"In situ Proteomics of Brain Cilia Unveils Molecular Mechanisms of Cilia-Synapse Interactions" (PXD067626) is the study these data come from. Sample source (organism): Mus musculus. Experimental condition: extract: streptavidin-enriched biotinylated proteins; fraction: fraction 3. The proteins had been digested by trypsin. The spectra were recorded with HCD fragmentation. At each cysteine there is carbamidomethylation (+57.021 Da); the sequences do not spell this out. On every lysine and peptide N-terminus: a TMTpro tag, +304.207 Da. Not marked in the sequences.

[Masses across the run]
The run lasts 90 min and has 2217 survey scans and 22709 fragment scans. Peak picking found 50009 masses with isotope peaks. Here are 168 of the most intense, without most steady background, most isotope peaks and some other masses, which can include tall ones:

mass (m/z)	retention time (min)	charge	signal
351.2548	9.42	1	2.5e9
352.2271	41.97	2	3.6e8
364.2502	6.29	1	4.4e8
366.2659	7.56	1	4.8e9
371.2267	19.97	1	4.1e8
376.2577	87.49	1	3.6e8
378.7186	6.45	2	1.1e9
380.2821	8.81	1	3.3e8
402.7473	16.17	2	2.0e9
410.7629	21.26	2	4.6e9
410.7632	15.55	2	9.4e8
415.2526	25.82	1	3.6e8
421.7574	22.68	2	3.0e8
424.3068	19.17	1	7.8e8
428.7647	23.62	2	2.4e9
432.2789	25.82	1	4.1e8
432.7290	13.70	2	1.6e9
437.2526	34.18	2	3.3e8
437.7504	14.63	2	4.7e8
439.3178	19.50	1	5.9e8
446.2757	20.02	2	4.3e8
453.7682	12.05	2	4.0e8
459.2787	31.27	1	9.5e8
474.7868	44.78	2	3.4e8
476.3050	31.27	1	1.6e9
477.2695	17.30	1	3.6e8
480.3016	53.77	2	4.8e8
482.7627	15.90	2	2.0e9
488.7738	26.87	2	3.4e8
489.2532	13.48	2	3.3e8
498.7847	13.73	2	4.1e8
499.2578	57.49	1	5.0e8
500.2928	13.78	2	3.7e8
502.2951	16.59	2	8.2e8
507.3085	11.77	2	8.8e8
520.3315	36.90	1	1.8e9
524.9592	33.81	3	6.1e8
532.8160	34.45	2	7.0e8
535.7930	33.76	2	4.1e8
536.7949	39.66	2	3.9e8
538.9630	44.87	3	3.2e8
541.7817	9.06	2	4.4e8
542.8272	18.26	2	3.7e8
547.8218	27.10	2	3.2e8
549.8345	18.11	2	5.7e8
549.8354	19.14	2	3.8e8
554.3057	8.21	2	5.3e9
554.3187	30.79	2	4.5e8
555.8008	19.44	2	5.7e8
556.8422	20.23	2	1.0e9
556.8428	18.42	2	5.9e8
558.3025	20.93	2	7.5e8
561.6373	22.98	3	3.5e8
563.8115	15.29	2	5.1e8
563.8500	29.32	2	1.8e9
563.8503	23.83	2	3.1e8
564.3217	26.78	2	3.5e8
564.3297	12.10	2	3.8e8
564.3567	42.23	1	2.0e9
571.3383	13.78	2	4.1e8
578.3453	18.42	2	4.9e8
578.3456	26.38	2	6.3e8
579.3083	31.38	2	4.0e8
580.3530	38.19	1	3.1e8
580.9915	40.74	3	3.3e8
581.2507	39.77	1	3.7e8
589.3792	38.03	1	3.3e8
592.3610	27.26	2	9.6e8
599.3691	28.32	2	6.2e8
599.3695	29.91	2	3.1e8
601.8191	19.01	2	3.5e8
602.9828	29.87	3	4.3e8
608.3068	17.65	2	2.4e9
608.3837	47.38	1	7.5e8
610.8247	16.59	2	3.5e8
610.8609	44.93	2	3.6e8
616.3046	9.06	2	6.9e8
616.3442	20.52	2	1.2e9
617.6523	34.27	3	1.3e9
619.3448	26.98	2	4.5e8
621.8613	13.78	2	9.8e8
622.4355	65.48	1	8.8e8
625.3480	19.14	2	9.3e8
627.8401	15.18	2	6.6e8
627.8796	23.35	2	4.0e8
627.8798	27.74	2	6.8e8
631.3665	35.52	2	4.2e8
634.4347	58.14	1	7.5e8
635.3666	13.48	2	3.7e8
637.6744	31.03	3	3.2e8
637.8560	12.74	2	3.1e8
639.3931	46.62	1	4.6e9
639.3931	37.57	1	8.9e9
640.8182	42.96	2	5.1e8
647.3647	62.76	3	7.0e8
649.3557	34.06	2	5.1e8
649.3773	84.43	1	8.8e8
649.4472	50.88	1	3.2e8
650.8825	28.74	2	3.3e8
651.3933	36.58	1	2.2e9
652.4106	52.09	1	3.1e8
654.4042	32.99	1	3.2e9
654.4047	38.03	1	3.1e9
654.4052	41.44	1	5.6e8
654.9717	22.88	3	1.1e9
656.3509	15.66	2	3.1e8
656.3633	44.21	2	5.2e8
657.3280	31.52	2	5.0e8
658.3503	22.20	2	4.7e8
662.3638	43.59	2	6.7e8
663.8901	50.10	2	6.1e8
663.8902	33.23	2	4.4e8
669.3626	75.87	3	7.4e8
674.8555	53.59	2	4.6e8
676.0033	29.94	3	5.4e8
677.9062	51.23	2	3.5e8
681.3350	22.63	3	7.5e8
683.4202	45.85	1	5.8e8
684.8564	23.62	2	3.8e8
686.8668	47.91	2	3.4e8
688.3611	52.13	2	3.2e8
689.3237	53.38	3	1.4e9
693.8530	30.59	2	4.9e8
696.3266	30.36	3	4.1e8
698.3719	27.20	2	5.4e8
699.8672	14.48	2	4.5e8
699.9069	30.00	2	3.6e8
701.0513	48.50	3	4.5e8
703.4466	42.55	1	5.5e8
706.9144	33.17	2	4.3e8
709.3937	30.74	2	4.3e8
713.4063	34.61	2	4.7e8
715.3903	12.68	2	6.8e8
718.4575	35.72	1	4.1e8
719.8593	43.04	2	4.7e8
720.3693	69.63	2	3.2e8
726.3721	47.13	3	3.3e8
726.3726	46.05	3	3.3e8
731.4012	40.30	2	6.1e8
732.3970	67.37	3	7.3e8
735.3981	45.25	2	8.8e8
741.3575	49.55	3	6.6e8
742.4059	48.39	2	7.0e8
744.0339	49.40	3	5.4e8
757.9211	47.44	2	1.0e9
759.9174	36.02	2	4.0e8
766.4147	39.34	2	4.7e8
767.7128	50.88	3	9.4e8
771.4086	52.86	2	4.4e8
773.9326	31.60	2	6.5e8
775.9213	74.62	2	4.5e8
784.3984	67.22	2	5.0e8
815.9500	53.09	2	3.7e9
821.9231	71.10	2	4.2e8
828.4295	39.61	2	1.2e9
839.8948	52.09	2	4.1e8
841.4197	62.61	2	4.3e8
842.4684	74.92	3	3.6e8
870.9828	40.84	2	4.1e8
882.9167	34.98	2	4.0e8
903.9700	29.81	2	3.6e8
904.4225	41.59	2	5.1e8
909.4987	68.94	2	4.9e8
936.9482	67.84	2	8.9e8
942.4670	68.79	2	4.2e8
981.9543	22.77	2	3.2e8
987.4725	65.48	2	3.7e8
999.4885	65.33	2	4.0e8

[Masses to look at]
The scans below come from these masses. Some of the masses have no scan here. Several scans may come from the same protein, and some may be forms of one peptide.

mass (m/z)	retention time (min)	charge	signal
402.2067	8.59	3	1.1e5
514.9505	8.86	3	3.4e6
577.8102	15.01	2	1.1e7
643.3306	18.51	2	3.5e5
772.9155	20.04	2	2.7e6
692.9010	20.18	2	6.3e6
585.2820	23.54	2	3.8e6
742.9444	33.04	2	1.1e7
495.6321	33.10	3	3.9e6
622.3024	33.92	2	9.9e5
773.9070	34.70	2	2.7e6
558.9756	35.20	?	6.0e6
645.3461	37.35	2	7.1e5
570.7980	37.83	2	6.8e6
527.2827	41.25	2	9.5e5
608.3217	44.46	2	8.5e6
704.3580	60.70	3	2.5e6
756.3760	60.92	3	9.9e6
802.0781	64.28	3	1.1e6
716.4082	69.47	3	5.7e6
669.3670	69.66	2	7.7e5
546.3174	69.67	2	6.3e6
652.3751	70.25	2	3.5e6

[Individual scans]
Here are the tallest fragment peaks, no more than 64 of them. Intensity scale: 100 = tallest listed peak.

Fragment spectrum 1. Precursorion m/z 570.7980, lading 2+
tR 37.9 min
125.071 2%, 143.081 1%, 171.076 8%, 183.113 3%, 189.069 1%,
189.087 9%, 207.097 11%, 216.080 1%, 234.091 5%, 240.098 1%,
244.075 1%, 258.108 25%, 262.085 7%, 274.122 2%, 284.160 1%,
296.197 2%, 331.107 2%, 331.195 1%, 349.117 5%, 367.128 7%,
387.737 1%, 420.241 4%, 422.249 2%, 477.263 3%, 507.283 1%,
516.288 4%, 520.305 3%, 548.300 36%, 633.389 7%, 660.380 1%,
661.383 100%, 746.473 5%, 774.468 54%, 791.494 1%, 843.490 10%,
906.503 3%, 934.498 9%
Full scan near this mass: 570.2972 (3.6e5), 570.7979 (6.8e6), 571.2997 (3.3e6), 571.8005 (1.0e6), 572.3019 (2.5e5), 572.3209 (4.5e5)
Candidate: DGALICTS - 0.99
Protein: Coronin-1A (Coro1a, O89053)
Peak labels:
207.097  y(2)
367.128  y(3)
420.241  b(1)
477.263  b(2)
548.300  b(3)
661.383  b(4)
774.468  b(5)
934.498  b(6)
189.087  y(2)-H2O
349.117  y(3)-H2O
520.305  a(3)
633.389  a(4)
746.473  a(5)
906.503  a(6)
234.091  internal CT-CO
244.075  internal CT-H2O
262.085  internal CT
274.122  internal IC

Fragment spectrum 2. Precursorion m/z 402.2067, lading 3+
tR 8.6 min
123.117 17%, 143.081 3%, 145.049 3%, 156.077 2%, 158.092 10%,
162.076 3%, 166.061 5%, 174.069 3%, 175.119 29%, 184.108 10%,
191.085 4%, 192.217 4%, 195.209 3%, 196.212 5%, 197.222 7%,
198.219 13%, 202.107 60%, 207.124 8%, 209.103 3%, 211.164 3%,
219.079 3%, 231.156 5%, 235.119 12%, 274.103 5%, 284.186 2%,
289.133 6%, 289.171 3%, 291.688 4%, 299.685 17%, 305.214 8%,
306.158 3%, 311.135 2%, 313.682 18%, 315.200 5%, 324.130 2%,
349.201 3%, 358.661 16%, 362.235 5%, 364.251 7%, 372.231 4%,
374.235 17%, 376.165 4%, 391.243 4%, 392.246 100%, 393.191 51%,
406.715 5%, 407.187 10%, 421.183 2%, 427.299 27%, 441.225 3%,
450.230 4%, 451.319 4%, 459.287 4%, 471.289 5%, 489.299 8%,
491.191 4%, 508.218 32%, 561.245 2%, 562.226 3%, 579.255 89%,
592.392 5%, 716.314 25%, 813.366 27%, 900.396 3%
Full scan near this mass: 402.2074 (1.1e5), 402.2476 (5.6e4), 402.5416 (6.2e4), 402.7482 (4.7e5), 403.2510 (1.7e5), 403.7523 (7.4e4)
Candidate: SPHADSMR - 0.99
Protein: Ras-specific guanine nucleotide-releasing factor 1 (Rasgrf1, P27671)
Peak labels:
175.119  y(1)
306.158  y(2)
393.191  y(3)
508.218  y(4)
579.255  y(5)
716.314  y(6)
358.661  y(6)^2
813.366  y(7)
407.187  y(7)^2
392.246  b(1)
489.299  b(2)
313.682  b(3)^2
349.201  b(4)^2
406.715  b(5)^2
450.230  b(6)^2
158.092  y(1)-NH3
289.133  y(2)-NH3
376.165  y(3)-NH3
491.191  y(4)-NH3
561.245  y(5)-H2O
562.226  y(5)-NH3
471.289  b(2)-H2O
441.225  b(6)-H2O^2
364.251  a(1)
191.085  internal SM-CO
207.124  internal PH-CO
209.103  internal HA
219.079  internal SM
235.119  internal PH
274.103  internal ADS
324.130  internal HAD
421.183  internal PHAD
305.214  tag ion

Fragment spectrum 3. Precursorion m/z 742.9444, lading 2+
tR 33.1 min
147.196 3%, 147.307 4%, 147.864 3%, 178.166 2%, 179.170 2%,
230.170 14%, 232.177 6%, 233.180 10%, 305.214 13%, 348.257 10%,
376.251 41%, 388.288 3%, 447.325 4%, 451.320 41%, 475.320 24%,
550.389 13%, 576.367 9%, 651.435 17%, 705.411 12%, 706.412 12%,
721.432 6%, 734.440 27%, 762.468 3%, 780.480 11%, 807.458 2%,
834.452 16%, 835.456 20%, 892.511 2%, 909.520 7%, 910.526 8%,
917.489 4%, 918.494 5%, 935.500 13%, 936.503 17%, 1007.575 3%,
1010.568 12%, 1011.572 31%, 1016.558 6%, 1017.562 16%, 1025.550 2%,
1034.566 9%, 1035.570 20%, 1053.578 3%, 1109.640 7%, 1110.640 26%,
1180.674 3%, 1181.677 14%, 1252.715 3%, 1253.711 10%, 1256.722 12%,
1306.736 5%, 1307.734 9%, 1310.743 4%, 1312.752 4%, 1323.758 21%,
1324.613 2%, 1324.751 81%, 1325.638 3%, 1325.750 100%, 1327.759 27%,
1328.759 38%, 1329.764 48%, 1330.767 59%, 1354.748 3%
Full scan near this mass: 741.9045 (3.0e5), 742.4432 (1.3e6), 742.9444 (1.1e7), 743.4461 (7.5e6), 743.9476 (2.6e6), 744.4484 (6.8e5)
Candidate: AVTEETVK - 0.99
Protein: Tryptophan--tRNA ligase, cytoplasmic (Wars1, P32921)
Peak labels:
451.320  y(1)
550.389  y(2)
651.435  y(3)
780.480  y(4)
909.520  y(5)
1010.568  y(6)
1109.640  y(7)
376.251  b(1)
475.320  b(2)
576.367  b(3)
705.411  b(4)
834.452  b(5)
935.500  b(6)
1034.566  b(7)
762.468  y(4)-H2O
917.489  b(6)-H2O
1016.558  b(7)-H2O
348.257  a(1)
447.325  a(2)
305.214  tag ion

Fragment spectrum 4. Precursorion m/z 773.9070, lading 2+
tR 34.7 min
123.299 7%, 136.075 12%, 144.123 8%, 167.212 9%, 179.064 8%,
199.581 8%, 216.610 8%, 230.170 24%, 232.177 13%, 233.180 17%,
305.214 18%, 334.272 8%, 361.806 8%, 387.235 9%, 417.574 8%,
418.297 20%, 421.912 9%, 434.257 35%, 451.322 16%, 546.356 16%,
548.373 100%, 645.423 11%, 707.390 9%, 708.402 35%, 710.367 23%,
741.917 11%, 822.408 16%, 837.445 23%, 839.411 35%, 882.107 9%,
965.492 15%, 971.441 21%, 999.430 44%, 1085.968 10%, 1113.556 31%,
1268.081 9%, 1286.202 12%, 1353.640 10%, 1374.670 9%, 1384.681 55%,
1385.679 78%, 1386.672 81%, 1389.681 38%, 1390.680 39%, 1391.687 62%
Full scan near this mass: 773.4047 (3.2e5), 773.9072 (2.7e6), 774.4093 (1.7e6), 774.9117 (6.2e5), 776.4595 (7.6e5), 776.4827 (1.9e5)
Candidate: EFEECPK - 0.98
Protein: Jouberin (Ahi1, Q8K3E5)
Peak labels:
451.322  y(1)
548.373  y(2)
708.402  y(3)
837.445  y(4)
1113.556  y(6)
434.257  b(1)
710.367  b(3)
839.411  b(4)
305.214  tag ion

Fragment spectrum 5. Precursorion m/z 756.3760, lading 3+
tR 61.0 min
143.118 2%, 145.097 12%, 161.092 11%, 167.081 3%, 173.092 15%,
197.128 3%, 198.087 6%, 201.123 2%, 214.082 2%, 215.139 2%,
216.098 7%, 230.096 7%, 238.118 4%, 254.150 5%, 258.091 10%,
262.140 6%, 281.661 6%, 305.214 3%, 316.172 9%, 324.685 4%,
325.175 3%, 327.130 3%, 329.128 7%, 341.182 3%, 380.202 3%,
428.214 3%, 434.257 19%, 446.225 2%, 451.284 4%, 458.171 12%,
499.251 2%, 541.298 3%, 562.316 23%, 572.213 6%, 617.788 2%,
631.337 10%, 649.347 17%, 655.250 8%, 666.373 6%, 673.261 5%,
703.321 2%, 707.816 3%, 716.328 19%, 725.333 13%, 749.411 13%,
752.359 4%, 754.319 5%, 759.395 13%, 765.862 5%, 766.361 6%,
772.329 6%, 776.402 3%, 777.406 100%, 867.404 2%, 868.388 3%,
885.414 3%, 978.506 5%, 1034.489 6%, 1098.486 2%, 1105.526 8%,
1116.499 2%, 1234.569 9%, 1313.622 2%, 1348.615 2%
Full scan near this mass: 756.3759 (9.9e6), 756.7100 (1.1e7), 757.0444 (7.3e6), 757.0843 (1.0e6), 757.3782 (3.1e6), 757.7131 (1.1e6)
Candidate: EQSQPCAENTVLSSGLTAA - 0.99
Protein: Casein kinase II subunit alpha' (Csnk2a2, O54833)
Peak labels:
161.092  y(2)
262.140  y(3)
434.257  b(1)
562.316  b(2)
649.347  b(3)
777.406  b(4)
1034.489  b(6)
1105.526  b(7)
1234.569  b(8)
1348.615  b(9)
631.337  b(3)-H2O
759.395  b(4)-H2O
749.411  a(4)
145.097  internal TA-CO
173.092  internal TA
197.128  internal LT-H2O
198.087  internal QS-H2O
201.123  internal TV
215.139  internal LT
216.098  internal QS
230.096  internal PC-CO
258.091  internal PC
329.128  internal PCA
458.171  internal PCAE
572.213  internal PCAEN
673.261  internal PCAENT
305.214  tag ion

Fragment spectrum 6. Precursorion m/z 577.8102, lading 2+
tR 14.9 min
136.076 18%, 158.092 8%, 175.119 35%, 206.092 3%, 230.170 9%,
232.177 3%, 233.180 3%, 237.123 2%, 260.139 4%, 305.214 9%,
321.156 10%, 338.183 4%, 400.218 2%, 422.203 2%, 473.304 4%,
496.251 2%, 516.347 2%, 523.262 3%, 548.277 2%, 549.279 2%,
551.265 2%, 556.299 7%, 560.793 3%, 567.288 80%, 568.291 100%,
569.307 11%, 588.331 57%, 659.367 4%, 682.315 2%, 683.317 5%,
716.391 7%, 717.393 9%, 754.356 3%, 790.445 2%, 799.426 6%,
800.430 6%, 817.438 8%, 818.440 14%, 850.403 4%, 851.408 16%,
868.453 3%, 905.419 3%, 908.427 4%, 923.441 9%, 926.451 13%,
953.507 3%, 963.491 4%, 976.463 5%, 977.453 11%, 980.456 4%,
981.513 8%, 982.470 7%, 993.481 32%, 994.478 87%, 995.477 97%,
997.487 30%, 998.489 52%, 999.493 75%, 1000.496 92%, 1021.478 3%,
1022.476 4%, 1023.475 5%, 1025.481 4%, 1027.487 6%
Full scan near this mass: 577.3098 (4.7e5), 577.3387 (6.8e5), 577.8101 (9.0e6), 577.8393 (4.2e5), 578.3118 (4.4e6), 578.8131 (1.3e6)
Candidate: PADAGTYR - 0.99
Protein: Immunoglobulin superfamily member 8 (Igsf8, Q8R366)
Peak labels:
175.119  y(1)
338.183  y(2)
496.251  y(4)
567.288  y(5)
682.315  y(6)
473.304  b(2)
588.331  b(3)
659.367  b(4)
716.391  b(5)
817.438  b(6)
158.092  y(1)-NH3
321.156  y(2)-NH3
422.203  y(3)-NH3
549.279  y(5)-H2O
799.426  b(6)-H2O
136.076  imm. Y
305.214  tag ion

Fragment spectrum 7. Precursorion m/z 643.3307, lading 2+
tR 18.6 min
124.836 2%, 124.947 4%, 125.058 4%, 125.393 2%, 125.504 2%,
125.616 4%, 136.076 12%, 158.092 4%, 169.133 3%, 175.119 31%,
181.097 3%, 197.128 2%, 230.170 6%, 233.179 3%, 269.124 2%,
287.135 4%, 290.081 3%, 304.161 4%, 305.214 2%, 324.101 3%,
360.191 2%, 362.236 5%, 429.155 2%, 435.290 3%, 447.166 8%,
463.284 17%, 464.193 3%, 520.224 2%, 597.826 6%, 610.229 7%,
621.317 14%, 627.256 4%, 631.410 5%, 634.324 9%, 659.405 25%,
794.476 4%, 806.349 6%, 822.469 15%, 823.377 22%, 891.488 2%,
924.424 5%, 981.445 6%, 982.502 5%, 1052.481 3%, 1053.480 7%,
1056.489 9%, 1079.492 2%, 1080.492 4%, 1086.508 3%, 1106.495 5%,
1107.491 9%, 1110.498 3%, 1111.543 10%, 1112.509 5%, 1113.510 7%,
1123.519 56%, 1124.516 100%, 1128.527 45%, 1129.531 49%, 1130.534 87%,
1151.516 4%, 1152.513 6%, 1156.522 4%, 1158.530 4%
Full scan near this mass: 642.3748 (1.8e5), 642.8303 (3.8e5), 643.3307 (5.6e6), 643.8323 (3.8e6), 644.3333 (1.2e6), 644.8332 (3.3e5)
Candidate: GTPVYCER - 0.99
Protein: Jouberin (Ahi1, Q8K3E5)
Peak labels:
175.119  y(1)
304.161  y(2)
464.193  y(3)
627.256  y(4)
823.377  y(6)
924.424  y(7)
362.236  b(1)
463.284  b(2)
659.405  b(4)
822.469  b(5)
982.502  b(6)
1111.543  b(7)
158.092  y(1)-NH3
287.135  y(2)-NH3
447.166  y(3)-NH3
610.229  y(4)-NH3
806.349  y(6)-NH3
435.290  a(2)
631.410  a(4)
794.476  a(5)
634.324  p-H2O^2
360.191  internal PVY
520.224  internal PVYC
136.076  imm. Y
305.214  tag ion

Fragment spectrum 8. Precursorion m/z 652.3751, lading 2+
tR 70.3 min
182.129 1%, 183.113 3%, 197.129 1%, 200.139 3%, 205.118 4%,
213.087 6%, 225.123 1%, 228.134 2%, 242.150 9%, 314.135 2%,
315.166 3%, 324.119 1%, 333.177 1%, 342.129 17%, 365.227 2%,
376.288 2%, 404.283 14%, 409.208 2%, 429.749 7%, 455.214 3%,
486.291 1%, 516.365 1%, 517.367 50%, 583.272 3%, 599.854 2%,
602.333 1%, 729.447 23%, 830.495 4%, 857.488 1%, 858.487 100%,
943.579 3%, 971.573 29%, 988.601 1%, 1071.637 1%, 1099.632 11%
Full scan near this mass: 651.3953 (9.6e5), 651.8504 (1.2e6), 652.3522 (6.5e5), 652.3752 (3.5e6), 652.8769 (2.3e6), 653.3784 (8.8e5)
Candidate: VLPDELQVS - 0.99
Protein: Immunoglobulin superfamily member 8 (Igsf8, Q8R366)
Peak labels:
205.118  y(2)
333.177  y(3)
404.283  b(1)
517.367  b(2)
729.447  b(4)
858.487  b(5)
971.573  b(6)
1099.632  b(7)
315.166  y(3)-H2O
376.288  a(1)
830.495  a(5)
943.579  a(6)
1071.637  a(7)
200.139  internal QV-CO
213.087  internal PD
228.134  internal QV
242.150  internal LQ
324.119  internal PDE-H2O
342.129  internal PDE
455.214  internal LPDE
583.272  internal PDELQ

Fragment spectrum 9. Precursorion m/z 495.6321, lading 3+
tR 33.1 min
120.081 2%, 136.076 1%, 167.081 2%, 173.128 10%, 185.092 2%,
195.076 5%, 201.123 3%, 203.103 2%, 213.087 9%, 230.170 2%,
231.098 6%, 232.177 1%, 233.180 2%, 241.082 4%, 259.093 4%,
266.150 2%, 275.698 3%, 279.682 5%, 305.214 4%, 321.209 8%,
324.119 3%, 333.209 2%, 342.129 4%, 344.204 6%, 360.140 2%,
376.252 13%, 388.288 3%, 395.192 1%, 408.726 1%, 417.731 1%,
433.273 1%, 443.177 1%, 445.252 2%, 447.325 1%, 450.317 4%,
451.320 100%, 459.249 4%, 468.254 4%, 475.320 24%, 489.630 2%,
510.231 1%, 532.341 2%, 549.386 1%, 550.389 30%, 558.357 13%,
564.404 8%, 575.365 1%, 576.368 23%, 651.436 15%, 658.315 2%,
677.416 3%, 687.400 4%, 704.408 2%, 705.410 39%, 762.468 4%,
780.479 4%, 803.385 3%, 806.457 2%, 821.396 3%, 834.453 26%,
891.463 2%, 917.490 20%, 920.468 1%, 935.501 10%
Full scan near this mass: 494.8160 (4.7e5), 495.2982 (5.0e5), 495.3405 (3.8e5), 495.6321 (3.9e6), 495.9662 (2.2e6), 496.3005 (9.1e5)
The same neutral mass as scan 3, at another charge and at about the same time. Recurring here: scan 3's b(3), b(4), b(5), b(6), y(1), y(2), y(3) and y(4).
Candidate: AVTEETVK - 0.99
Protein: Tryptophan--tRNA ligase, cytoplasmic (Wars1, P32921)
Peak labels:
451.320  y(1)
550.389  y(2)
275.698  y(2)^2
651.436  y(3)
780.479  y(4)
376.252  b(1)
475.320  b(2)
576.368  b(3)
705.410  b(4)
834.453  b(5)
935.501  b(6)
762.468  y(4)-H2O
558.357  b(3)-H2O
687.400  b(4)-H2O
917.490  b(6)-H2O
447.325  a(2)
677.416  a(4)
806.457  a(5)
489.630  p-H2O^3
173.128  internal VT-CO
201.123  internal VT
203.103  internal TE-CO
213.087  internal TE-H2O
231.098  internal TE
241.082  internal EE-H2O
259.093  internal EE
342.129  internal TEE-H2O
360.140  internal TEE
305.214  tag ion

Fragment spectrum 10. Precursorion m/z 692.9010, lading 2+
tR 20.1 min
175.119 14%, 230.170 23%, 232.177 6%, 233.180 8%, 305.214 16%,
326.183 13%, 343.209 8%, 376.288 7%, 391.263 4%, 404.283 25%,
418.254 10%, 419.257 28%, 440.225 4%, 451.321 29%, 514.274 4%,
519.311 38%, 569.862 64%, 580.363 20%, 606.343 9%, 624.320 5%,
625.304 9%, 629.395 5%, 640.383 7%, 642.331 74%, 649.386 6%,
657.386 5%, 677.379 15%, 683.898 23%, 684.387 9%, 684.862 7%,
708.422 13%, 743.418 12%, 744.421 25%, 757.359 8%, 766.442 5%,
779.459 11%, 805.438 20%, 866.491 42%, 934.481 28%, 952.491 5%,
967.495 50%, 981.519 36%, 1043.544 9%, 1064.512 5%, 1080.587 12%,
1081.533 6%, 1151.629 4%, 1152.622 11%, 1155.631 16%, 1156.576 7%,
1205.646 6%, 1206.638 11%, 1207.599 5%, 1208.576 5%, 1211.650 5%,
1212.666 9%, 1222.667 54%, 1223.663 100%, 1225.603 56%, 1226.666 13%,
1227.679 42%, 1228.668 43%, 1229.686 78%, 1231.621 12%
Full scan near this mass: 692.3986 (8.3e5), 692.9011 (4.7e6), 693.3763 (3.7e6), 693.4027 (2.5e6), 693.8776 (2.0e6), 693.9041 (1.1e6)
Candidate: VDSAQEK - 0.99
Protein: Jouberin (Ahi1, Q8K3E5)
Peak labels:
451.321  y(1)
580.363  y(2)
708.422  y(3)
779.459  y(4)
866.491  y(5)
981.519  y(6)
404.283  b(1)
519.311  b(2)
606.343  b(3)
677.379  b(4)
805.438  b(5)
934.481  b(6)
376.288  a(1)
649.386  a(4)
683.898  p-H2O^2
684.387  p-NH3^2
305.214  tag ion
Looks chimeric with: NPIDQGNPAR/2 at m/z 693.38, with y(1) 175.119, y(3) 343.209, y(5) 514.274, b(3) 629.395, y(6) 642.331, b(4) 744.421, y(7) 757.359, y(9) 967.495, b(7) 1043.544

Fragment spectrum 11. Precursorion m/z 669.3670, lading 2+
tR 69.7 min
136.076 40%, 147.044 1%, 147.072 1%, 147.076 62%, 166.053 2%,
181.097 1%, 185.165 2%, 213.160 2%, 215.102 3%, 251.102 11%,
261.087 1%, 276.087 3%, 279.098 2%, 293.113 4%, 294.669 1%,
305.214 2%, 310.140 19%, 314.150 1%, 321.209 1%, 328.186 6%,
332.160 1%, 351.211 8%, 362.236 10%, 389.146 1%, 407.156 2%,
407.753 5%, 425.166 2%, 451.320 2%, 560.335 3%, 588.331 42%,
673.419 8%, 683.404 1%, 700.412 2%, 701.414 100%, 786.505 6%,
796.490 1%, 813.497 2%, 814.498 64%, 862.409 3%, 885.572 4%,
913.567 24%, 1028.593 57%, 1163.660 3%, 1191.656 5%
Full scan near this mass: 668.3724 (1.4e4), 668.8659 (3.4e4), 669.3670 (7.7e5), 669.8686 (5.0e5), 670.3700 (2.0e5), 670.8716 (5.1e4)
Candidate: GPELLVDYQ - 0.99
Protein: Casein kinase II subunit alpha' (Csnk2a2, O54833) (or a close relative)
Peak labels:
147.076  y(1)
310.140  y(2)
425.166  y(3)
362.236  b(1)
588.331  b(3)
701.414  b(4)
814.498  b(5)
913.567  b(6)
1028.593  b(7)
1191.656  b(8)
293.113  y(2)-NH3
407.156  y(3)-H2O
683.404  b(4)-H2O
796.490  b(5)-H2O
560.335  a(3)
673.419  a(4)
786.505  a(5)
885.572  a(6)
1163.660  a(8)
185.165  internal LV-CO
213.160  internal LV
215.102  internal VD
251.102  internal DY-CO
279.098  internal DY
328.186  internal LVD
136.076  imm. Y
305.214  tag ion

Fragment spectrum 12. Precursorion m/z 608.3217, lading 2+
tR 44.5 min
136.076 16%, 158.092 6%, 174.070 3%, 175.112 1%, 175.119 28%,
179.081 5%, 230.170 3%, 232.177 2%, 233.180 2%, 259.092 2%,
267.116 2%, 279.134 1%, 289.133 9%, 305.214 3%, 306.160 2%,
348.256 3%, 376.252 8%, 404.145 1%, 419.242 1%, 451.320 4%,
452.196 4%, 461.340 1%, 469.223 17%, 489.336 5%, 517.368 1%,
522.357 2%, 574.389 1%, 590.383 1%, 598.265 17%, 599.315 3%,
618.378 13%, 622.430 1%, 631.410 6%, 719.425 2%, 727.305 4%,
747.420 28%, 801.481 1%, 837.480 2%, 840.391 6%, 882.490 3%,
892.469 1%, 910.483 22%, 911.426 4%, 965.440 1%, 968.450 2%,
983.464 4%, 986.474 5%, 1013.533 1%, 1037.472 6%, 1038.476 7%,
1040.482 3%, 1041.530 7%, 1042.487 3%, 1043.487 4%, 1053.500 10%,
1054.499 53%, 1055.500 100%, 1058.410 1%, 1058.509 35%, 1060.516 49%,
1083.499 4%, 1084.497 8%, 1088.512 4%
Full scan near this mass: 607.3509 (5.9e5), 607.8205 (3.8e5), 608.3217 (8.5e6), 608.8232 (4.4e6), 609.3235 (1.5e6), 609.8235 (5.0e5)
Candidate: AIEEYMR - 0.99
Protein: Ras/Rap GTPase-activating protein SynGAP (Syngap1, F6SEU4)
Peak labels:
175.119  y(1)
306.160  y(2)
469.223  y(3)
598.265  y(4)
727.305  y(5)
840.391  y(6)
376.252  b(1)
489.336  b(2)
618.378  b(3)
747.420  b(4)
910.483  b(5)
1041.530  b(6)
158.092  y(1)-NH3
289.133  y(2)-NH3
452.196  y(3)-NH3
892.469  b(5)-H2O
348.256  a(1)
461.340  a(2)
590.383  a(3)
719.425  a(4)
882.490  a(5)
1013.533  a(6)
599.315  p-H2O^2
136.076  imm. Y
305.214  tag ion

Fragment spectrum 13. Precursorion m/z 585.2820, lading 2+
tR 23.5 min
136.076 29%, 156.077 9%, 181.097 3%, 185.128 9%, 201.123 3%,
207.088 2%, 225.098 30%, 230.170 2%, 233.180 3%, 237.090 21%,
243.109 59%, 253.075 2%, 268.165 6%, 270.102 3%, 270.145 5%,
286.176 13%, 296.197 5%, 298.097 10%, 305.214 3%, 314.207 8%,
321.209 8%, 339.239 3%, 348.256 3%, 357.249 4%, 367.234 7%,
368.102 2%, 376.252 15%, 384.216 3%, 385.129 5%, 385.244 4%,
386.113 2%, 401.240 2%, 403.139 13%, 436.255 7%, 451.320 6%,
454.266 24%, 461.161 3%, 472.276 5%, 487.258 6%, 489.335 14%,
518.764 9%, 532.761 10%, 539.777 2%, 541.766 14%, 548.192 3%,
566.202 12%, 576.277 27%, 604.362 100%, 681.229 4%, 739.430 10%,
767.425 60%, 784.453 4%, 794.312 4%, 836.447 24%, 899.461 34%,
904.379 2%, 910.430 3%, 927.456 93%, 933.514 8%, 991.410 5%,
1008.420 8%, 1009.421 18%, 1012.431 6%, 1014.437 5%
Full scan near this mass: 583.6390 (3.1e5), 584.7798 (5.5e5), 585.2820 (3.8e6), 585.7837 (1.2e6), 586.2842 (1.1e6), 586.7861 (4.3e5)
Candidate: ALDYCHS - 0.99
Protein: Casein kinase II subunit alpha' (Csnk2a2, O54833) (or a close relative)
Peak labels:
243.109  y(2)
403.139  y(3)
566.202  y(4)
681.229  y(5)
794.312  y(6)
376.252  b(1)
489.335  b(2)
604.362  b(3)
767.425  b(4)
927.456  b(5)
532.761  b(6)^2
225.098  y(2)-H2O
385.129  y(3)-H2O
548.192  y(4)-H2O
348.256  a(1)
739.430  a(4)
899.461  a(5)
576.277  p-H2O^2
270.102  internal CH-CO
298.097  internal CH
461.161  internal YCH
136.076  imm. Y
305.214  tag ion

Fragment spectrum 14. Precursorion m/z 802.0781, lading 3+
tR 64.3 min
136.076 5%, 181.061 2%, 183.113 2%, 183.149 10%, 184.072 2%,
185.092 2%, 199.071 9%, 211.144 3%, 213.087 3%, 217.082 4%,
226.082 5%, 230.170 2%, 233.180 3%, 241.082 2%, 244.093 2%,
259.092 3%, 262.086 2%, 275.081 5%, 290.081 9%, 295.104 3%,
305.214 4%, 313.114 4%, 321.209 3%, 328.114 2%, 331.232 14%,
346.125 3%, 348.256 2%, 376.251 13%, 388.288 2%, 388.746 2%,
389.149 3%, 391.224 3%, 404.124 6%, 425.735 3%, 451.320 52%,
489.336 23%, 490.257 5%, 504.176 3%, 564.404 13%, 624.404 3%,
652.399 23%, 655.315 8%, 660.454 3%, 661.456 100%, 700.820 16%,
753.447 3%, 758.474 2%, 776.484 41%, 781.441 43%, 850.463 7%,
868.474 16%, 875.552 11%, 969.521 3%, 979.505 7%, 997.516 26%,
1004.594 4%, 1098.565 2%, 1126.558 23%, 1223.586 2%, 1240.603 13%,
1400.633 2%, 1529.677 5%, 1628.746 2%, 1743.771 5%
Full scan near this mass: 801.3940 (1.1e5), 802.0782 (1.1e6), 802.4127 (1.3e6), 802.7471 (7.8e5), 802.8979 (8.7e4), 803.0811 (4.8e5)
Candidate: ALYESEENCEVDPIK - 0.99
Protein: Ras/Rap GTPase-activating protein SynGAP (Syngap1, F6SEU4)
Peak labels:
451.320  y(1)
564.404  y(2)
661.456  y(3)
331.232  y(3)^2
776.484  y(4)
388.746  y(4)^2
875.552  y(5)
1004.594  y(6)
376.251  b(1)
489.336  b(2)
652.399  b(3)
781.441  b(4)
868.474  b(5)
997.516  b(6)
1126.558  b(7)
1240.603  b(8)
1400.633  b(9)
1529.677  b(10)
1628.746  b(11)
1743.771  b(12)
758.474  y(4)-H2O
850.463  b(5)-H2O
979.505  b(6)-H2O
1223.586  b(8)-NH3
348.256  a(1)
624.404  a(3)
753.447  a(4)
969.521  a(6)
1098.565  a(7)
183.149  internal PI-CO
185.092  internal DP-CO
199.071  internal ES-H2O
211.144  internal PI
213.087  internal DP
217.082  internal ES
226.082  internal EN-H2O
241.082  internal EE-H2O
244.093  internal EN
259.092  internal EE
262.086  internal CE-CO
275.081  internal NC
290.081  internal CE
328.114  internal ESE-H2O
346.125  internal ESE
389.149  internal CEV
404.124  internal ENC
504.176  internal CEVD
136.076  imm. Y
305.214  tag ion

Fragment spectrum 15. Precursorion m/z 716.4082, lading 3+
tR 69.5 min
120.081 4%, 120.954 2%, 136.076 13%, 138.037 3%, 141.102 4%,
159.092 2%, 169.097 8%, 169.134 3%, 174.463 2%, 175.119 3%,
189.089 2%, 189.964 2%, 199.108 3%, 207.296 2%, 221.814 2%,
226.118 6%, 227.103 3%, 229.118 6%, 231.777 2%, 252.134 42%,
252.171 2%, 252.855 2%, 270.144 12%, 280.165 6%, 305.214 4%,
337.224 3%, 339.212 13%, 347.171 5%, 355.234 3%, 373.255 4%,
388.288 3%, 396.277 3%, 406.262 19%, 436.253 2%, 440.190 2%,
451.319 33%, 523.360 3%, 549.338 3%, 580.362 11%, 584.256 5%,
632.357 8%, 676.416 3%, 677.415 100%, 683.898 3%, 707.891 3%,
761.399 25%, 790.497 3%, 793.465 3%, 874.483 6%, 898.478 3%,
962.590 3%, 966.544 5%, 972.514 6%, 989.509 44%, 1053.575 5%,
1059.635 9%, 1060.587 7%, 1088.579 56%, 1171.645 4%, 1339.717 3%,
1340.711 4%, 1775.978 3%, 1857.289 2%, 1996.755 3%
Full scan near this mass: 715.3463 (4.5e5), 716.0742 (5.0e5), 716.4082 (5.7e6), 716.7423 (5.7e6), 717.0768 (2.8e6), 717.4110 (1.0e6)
Candidate: TPEEIDVPATIPEK - 0.99
Protein: Ras-specific guanine nucleotide-releasing factor 1 (Rasgrf1, P27671)
Peak labels:
451.319  y(1)
580.362  y(2)
677.415  y(3)
339.212  y(3)^2
790.497  y(4)
962.590  y(6)
1059.635  y(7)
406.262  b(1)
632.357  b(3)
761.399  b(4)
874.483  b(5)
989.509  b(6)
1088.579  b(7)
1060.587  a(7)
141.102  internal PA-CO
169.097  internal PA
199.108  internal PE-CO
227.103  internal PE
229.118  internal ID
252.134  internal PAT-H2O
270.144  internal PAT
584.256  internal PEEID
305.214  tag ion

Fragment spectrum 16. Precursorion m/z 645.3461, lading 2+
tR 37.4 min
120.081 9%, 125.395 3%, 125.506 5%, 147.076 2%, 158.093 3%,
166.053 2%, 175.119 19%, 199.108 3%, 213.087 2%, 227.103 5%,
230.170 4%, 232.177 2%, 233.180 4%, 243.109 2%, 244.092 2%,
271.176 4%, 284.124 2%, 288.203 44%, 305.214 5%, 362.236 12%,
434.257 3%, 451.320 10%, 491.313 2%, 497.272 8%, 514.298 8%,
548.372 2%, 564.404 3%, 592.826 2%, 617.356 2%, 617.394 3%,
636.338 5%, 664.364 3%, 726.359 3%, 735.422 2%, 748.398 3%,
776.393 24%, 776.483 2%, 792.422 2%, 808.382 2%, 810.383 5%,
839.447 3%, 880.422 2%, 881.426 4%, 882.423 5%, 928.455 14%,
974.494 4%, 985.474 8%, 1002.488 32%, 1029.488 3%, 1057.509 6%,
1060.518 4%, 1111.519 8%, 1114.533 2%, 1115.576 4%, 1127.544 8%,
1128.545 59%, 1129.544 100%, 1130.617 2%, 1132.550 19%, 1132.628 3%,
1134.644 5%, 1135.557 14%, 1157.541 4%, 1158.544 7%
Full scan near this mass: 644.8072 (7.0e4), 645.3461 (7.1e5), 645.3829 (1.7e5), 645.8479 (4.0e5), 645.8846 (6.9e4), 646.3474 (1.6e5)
Candidate: GPGEMPEIR - 0.90
Protein: Midasin (Mdn1, A2ANY6)
Peak labels:
175.119  y(1)
288.203  y(2)
514.298  y(4)
928.455  y(8)
362.236  b(1)
776.393  b(5)
1002.488  b(7)
1115.576  b(8)
158.093  y(1)-NH3
271.176  y(2)-NH3
497.272  y(4)-NH3
748.398  a(5)
974.494  a(7)
636.338  p-H2O^2
284.124  internal PGE
305.214  tag ion

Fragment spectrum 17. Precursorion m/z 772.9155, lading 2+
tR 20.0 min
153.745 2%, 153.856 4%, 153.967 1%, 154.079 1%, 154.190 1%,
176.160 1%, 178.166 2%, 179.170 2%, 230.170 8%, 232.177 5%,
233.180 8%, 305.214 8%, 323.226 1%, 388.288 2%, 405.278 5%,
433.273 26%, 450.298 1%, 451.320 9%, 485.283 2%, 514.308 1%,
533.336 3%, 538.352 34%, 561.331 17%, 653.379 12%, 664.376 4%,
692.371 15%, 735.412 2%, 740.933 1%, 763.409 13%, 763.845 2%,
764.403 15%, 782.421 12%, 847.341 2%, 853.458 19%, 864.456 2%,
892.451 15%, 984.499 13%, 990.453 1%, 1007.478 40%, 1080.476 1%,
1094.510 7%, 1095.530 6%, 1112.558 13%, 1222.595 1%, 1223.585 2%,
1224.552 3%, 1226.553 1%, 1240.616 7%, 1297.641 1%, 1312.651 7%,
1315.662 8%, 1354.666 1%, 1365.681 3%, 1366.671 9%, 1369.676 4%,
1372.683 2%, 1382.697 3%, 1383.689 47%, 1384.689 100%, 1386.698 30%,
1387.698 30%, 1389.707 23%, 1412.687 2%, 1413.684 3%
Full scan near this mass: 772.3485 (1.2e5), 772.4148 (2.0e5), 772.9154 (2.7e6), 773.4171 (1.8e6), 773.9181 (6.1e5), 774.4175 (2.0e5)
Candidate: QQMAEDSK - 0.99
Protein: Formin-binding protein 1 (Fnbp1, Q80TY0)
Peak labels:
451.320  y(1)
538.352  y(2)
653.379  y(3)
782.421  y(4)
853.458  y(5)
984.499  y(6)
1112.558  y(7)
433.273  b(1)
561.331  b(2)
692.371  b(3)
763.409  b(4)
892.451  b(5)
1007.478  b(6)
1094.510  b(7)
1095.530  y(7)-NH3
990.453  b(6)-NH3
405.278  a(1)
533.336  a(2)
664.376  a(3)
735.412  a(4)
864.456  a(5)
764.403  p-NH3^2
305.214  tag ion

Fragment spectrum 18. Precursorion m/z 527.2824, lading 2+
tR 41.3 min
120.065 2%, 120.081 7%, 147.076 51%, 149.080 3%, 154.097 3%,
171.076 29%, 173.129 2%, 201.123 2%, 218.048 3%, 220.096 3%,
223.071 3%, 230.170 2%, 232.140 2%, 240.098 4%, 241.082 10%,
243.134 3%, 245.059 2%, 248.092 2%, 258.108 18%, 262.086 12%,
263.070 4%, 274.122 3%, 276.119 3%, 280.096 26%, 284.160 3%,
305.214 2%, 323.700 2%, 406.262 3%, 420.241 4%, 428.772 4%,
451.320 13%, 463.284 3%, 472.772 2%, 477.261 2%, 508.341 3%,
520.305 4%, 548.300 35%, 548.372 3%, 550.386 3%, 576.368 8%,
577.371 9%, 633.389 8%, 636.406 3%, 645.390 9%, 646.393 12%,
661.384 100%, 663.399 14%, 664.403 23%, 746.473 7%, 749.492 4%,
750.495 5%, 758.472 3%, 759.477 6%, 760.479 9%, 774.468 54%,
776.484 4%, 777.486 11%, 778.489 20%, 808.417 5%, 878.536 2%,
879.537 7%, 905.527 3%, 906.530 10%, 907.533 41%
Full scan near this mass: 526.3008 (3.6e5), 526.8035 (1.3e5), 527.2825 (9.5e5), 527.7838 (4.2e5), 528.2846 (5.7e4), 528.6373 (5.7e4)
Compared with scan 1, the neutral mass is about 87.03 Da lighter. Shared peaks include scan 1's b(1), b(2), b(3), b(4) and b(5). Shifted by that mass: that scan's y(2) to 120.065 (y(1) here), y(3) to 280.096 (y(2) here).
Candidate: DGALICT - 0.98
Protein: Coronin-1A (Coro1a, O89053)
Peak labels:
120.065  y(1)
280.096  y(2)
420.241  b(1)
477.261  b(2)
548.300  b(3)
661.384  b(4)
774.468  b(5)
262.086  y(2)-H2O
520.305  a(3)
633.389  a(4)
746.473  a(5)
305.214  tag ion

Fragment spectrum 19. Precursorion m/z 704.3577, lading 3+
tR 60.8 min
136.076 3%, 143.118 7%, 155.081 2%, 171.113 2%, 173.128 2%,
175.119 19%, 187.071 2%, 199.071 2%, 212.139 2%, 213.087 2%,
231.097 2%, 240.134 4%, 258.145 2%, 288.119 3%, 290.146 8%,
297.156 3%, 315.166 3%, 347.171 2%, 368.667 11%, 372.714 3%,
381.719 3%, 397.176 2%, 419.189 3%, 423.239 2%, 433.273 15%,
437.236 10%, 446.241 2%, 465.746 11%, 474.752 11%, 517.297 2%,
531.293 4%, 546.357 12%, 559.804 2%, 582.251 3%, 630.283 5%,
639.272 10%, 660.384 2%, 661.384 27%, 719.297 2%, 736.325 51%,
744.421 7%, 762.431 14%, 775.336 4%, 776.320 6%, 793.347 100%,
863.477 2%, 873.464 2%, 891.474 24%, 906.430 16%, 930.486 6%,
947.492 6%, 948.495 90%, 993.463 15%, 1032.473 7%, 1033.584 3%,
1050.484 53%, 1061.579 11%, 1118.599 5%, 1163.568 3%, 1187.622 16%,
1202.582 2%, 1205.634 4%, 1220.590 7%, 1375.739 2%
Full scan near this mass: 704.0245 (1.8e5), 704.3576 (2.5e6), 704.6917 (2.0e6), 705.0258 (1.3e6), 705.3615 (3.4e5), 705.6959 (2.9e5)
Candidate: QLDTEGIGSLGPGYEDR - 0.99
Protein: Immunoglobulin superfamily member 8 (Igsf8, Q8R366)
Peak labels:
175.119  y(1)
290.146  y(2)
419.189  y(3)
582.251  y(4)
639.272  y(5)
736.325  y(6)
368.667  y(6)^2
793.347  y(7)
397.176  y(7)^2
906.430  y(8)
993.463  y(9)
1050.484  y(10)
1163.568  y(11)
1220.590  y(12)
433.273  b(1)
546.357  b(2)
661.384  b(3)
762.431  b(4)
891.474  b(5)
948.495  b(6)
1061.579  b(7)
1118.599  b(8)
1205.634  b(9)
1375.739  b(11)
719.297  y(6)-NH3
775.336  y(7)-H2O
776.320  y(7)-NH3
1032.473  y(10)-H2O
1202.582  y(12)-H2O
744.421  b(4)-H2O
873.464  b(5)-H2O
930.486  b(6)-H2O
1187.622  b(9)-H2O
863.477  a(5)
1033.584  a(7)
143.118  internal GI-CO
155.081  internal GP
171.113  internal GI
187.071  internal EG
213.087  internal TE-H2O
231.097  internal TE
240.134  internal IGS-H2O
258.145  internal IGS
288.119  internal TEG
315.166  internal GIGS
136.076  imm. Y

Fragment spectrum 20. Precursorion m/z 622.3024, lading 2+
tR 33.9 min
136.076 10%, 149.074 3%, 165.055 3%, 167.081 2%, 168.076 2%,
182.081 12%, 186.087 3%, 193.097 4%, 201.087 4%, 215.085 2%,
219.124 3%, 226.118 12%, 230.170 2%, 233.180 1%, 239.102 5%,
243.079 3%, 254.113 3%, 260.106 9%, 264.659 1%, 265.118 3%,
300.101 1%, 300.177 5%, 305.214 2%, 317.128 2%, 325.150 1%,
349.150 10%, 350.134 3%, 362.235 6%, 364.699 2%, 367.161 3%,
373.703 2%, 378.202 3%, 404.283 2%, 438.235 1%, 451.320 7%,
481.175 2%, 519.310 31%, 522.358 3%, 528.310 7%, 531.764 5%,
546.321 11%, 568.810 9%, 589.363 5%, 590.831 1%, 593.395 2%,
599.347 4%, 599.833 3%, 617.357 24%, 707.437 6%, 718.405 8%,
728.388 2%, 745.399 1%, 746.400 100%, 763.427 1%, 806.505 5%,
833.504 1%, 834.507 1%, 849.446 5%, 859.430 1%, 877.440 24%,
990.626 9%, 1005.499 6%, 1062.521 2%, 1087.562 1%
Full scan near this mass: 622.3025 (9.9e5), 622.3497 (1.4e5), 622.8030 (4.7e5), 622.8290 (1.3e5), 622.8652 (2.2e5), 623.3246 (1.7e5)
Candidate: GPSAEMQGY - 0.99
Protein: Ras/Rap GTPase-activating protein SynGAP (Syngap1, F6SEU4)
Peak labels:
182.081  y(1)
239.102  y(2)
367.161  y(3)
362.235  b(1)
546.321  b(3)
617.357  b(4)
746.400  b(5)
877.440  b(6)
1005.499  b(7)
1062.521  b(8)
349.150  y(3)-H2O
350.134  y(3)-NH3
481.175  y(4)-NH3
528.310  b(3)-H2O
599.347  b(4)-H2O
728.388  b(5)-H2O
859.430  b(6)-H2O
589.363  a(4)
718.405  a(5)
849.446  a(6)
186.087  internal QG
201.087  internal AE
260.106  internal MQ
317.128  internal MQG
136.076  imm. Y
305.214  tag ion

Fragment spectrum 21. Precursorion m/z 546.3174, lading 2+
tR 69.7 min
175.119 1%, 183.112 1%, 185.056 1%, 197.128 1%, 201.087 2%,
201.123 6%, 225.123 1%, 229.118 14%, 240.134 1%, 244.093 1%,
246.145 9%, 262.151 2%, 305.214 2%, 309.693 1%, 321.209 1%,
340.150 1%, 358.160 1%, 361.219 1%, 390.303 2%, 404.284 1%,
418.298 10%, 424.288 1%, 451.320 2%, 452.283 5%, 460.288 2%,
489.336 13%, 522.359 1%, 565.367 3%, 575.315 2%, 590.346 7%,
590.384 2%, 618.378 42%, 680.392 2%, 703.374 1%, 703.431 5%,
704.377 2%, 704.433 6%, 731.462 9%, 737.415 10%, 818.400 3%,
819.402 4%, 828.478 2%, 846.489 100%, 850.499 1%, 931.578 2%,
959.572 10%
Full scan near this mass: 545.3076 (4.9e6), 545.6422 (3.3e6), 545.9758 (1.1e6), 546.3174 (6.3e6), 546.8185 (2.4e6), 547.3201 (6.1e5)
Candidate: LAELDLN - 0.85
Protein: CTP synthase 2 (Ctps2, P70303)
Peak labels:
246.145  y(2)
418.298  b(1)
489.336  b(2)
618.378  b(3)
731.462  b(4)
846.489  b(5)
959.572  b(6)
229.118  y(2)-NH3
828.478  b(5)-H2O
390.303  a(1)
590.384  a(3)
931.578  a(6)
201.087  internal AE
340.150  internal ELD-H2O
358.160  internal ELD
305.214  tag ion
Looks chimeric with: VGELLDQDVVSR/3 at m/z 545.31, with y(1) 175.119, y(2) 262.151, y(3) 361.219, y(4) 460.288, y(5) 575.315, b(3) 590.346, y(6) 703.374, b(4) 703.431, y(7) 818.400

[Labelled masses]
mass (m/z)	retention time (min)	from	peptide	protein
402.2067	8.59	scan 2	SPHADSMR	Rasgrf1
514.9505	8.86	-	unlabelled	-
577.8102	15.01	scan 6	PADAGTYR	Igsf8
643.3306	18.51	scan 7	GTPVYCER	Ahi1
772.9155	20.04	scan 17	QQMAEDSK	Fnbp1
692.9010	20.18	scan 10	VDSAQEK	Ahi1
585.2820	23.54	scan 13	ALDYCHS	Csnk2a2 (or a close relative)
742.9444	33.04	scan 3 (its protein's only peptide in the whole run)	AVTEETVK	Wars1 (rests on one peptide)
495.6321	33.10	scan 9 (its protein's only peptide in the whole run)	AVTEETVK	Wars1 (rests on one peptide)
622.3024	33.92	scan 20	GPSAEMQGY	Syngap1
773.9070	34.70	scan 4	EFEECPK	Ahi1
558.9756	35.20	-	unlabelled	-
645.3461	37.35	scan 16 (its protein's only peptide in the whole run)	GPGEMPEIR	Mdn1 (rests on one peptide)
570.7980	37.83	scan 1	DGALICTS	Coro1a
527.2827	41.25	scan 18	DGALICT	Coro1a
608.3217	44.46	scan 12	AIEEYMR	Syngap1
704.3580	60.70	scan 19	QLDTEGIGSLGPGYEDR	Igsf8
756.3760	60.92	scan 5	EQSQPCAENTVLSSGLTAA	Csnk2a2
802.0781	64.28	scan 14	ALYESEENCEVDPIK	Syngap1
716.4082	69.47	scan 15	TPEEIDVPATIPEK	Rasgrf1
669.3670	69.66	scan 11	GPELLVDYQ	Csnk2a2 (or a close relative)
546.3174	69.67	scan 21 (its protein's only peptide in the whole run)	LAELDLN	Ctps2 (rests on one peptide)
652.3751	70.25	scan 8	VLPDELQVS	Igsf8

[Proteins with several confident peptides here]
- Scans 1 and 18: 2 peptides of Coronin-1A (Coro1a, O89053). These scans cover residues 187-194 of its 461 residues.
- Scans 2 and 15: 2 peptides of Ras-specific guanine nucleotide-releasing factor 1 (Rasgrf1, P27671). These scans cover residues 236-243 and 798-811 of its 1262 residues.
- Scans 4, 7 and 10: 3 peptides of Jouberin (Ahi1, Q8K3E5). These scans cover residues 9-15, 286-292 and 408-415 of its 1047 residues.
- Scans 5, 11 and 13: 3 peptides of Casein kinase II subunit alpha' (Csnk2a2, O54833). These scans cover residues 144-150, 200-208 and 331-349 of its 350 residues. 2 of the peptides could also come from a close relative.
- Scans 6, 8 and 19: 3 peptides of Immunoglobulin superfamily member 8 (Igsf8, Q8R366). These scans cover residues 146-154, 359-375 and 396-403 of its 611 residues.
- Scans 12, 14 and 20: 3 peptides of Ras/Rap GTPase-activating protein SynGAP (Syngap1, F6SEU4). These scans cover residues 493-499, 516-530 and 750-758 of its 1340 residues.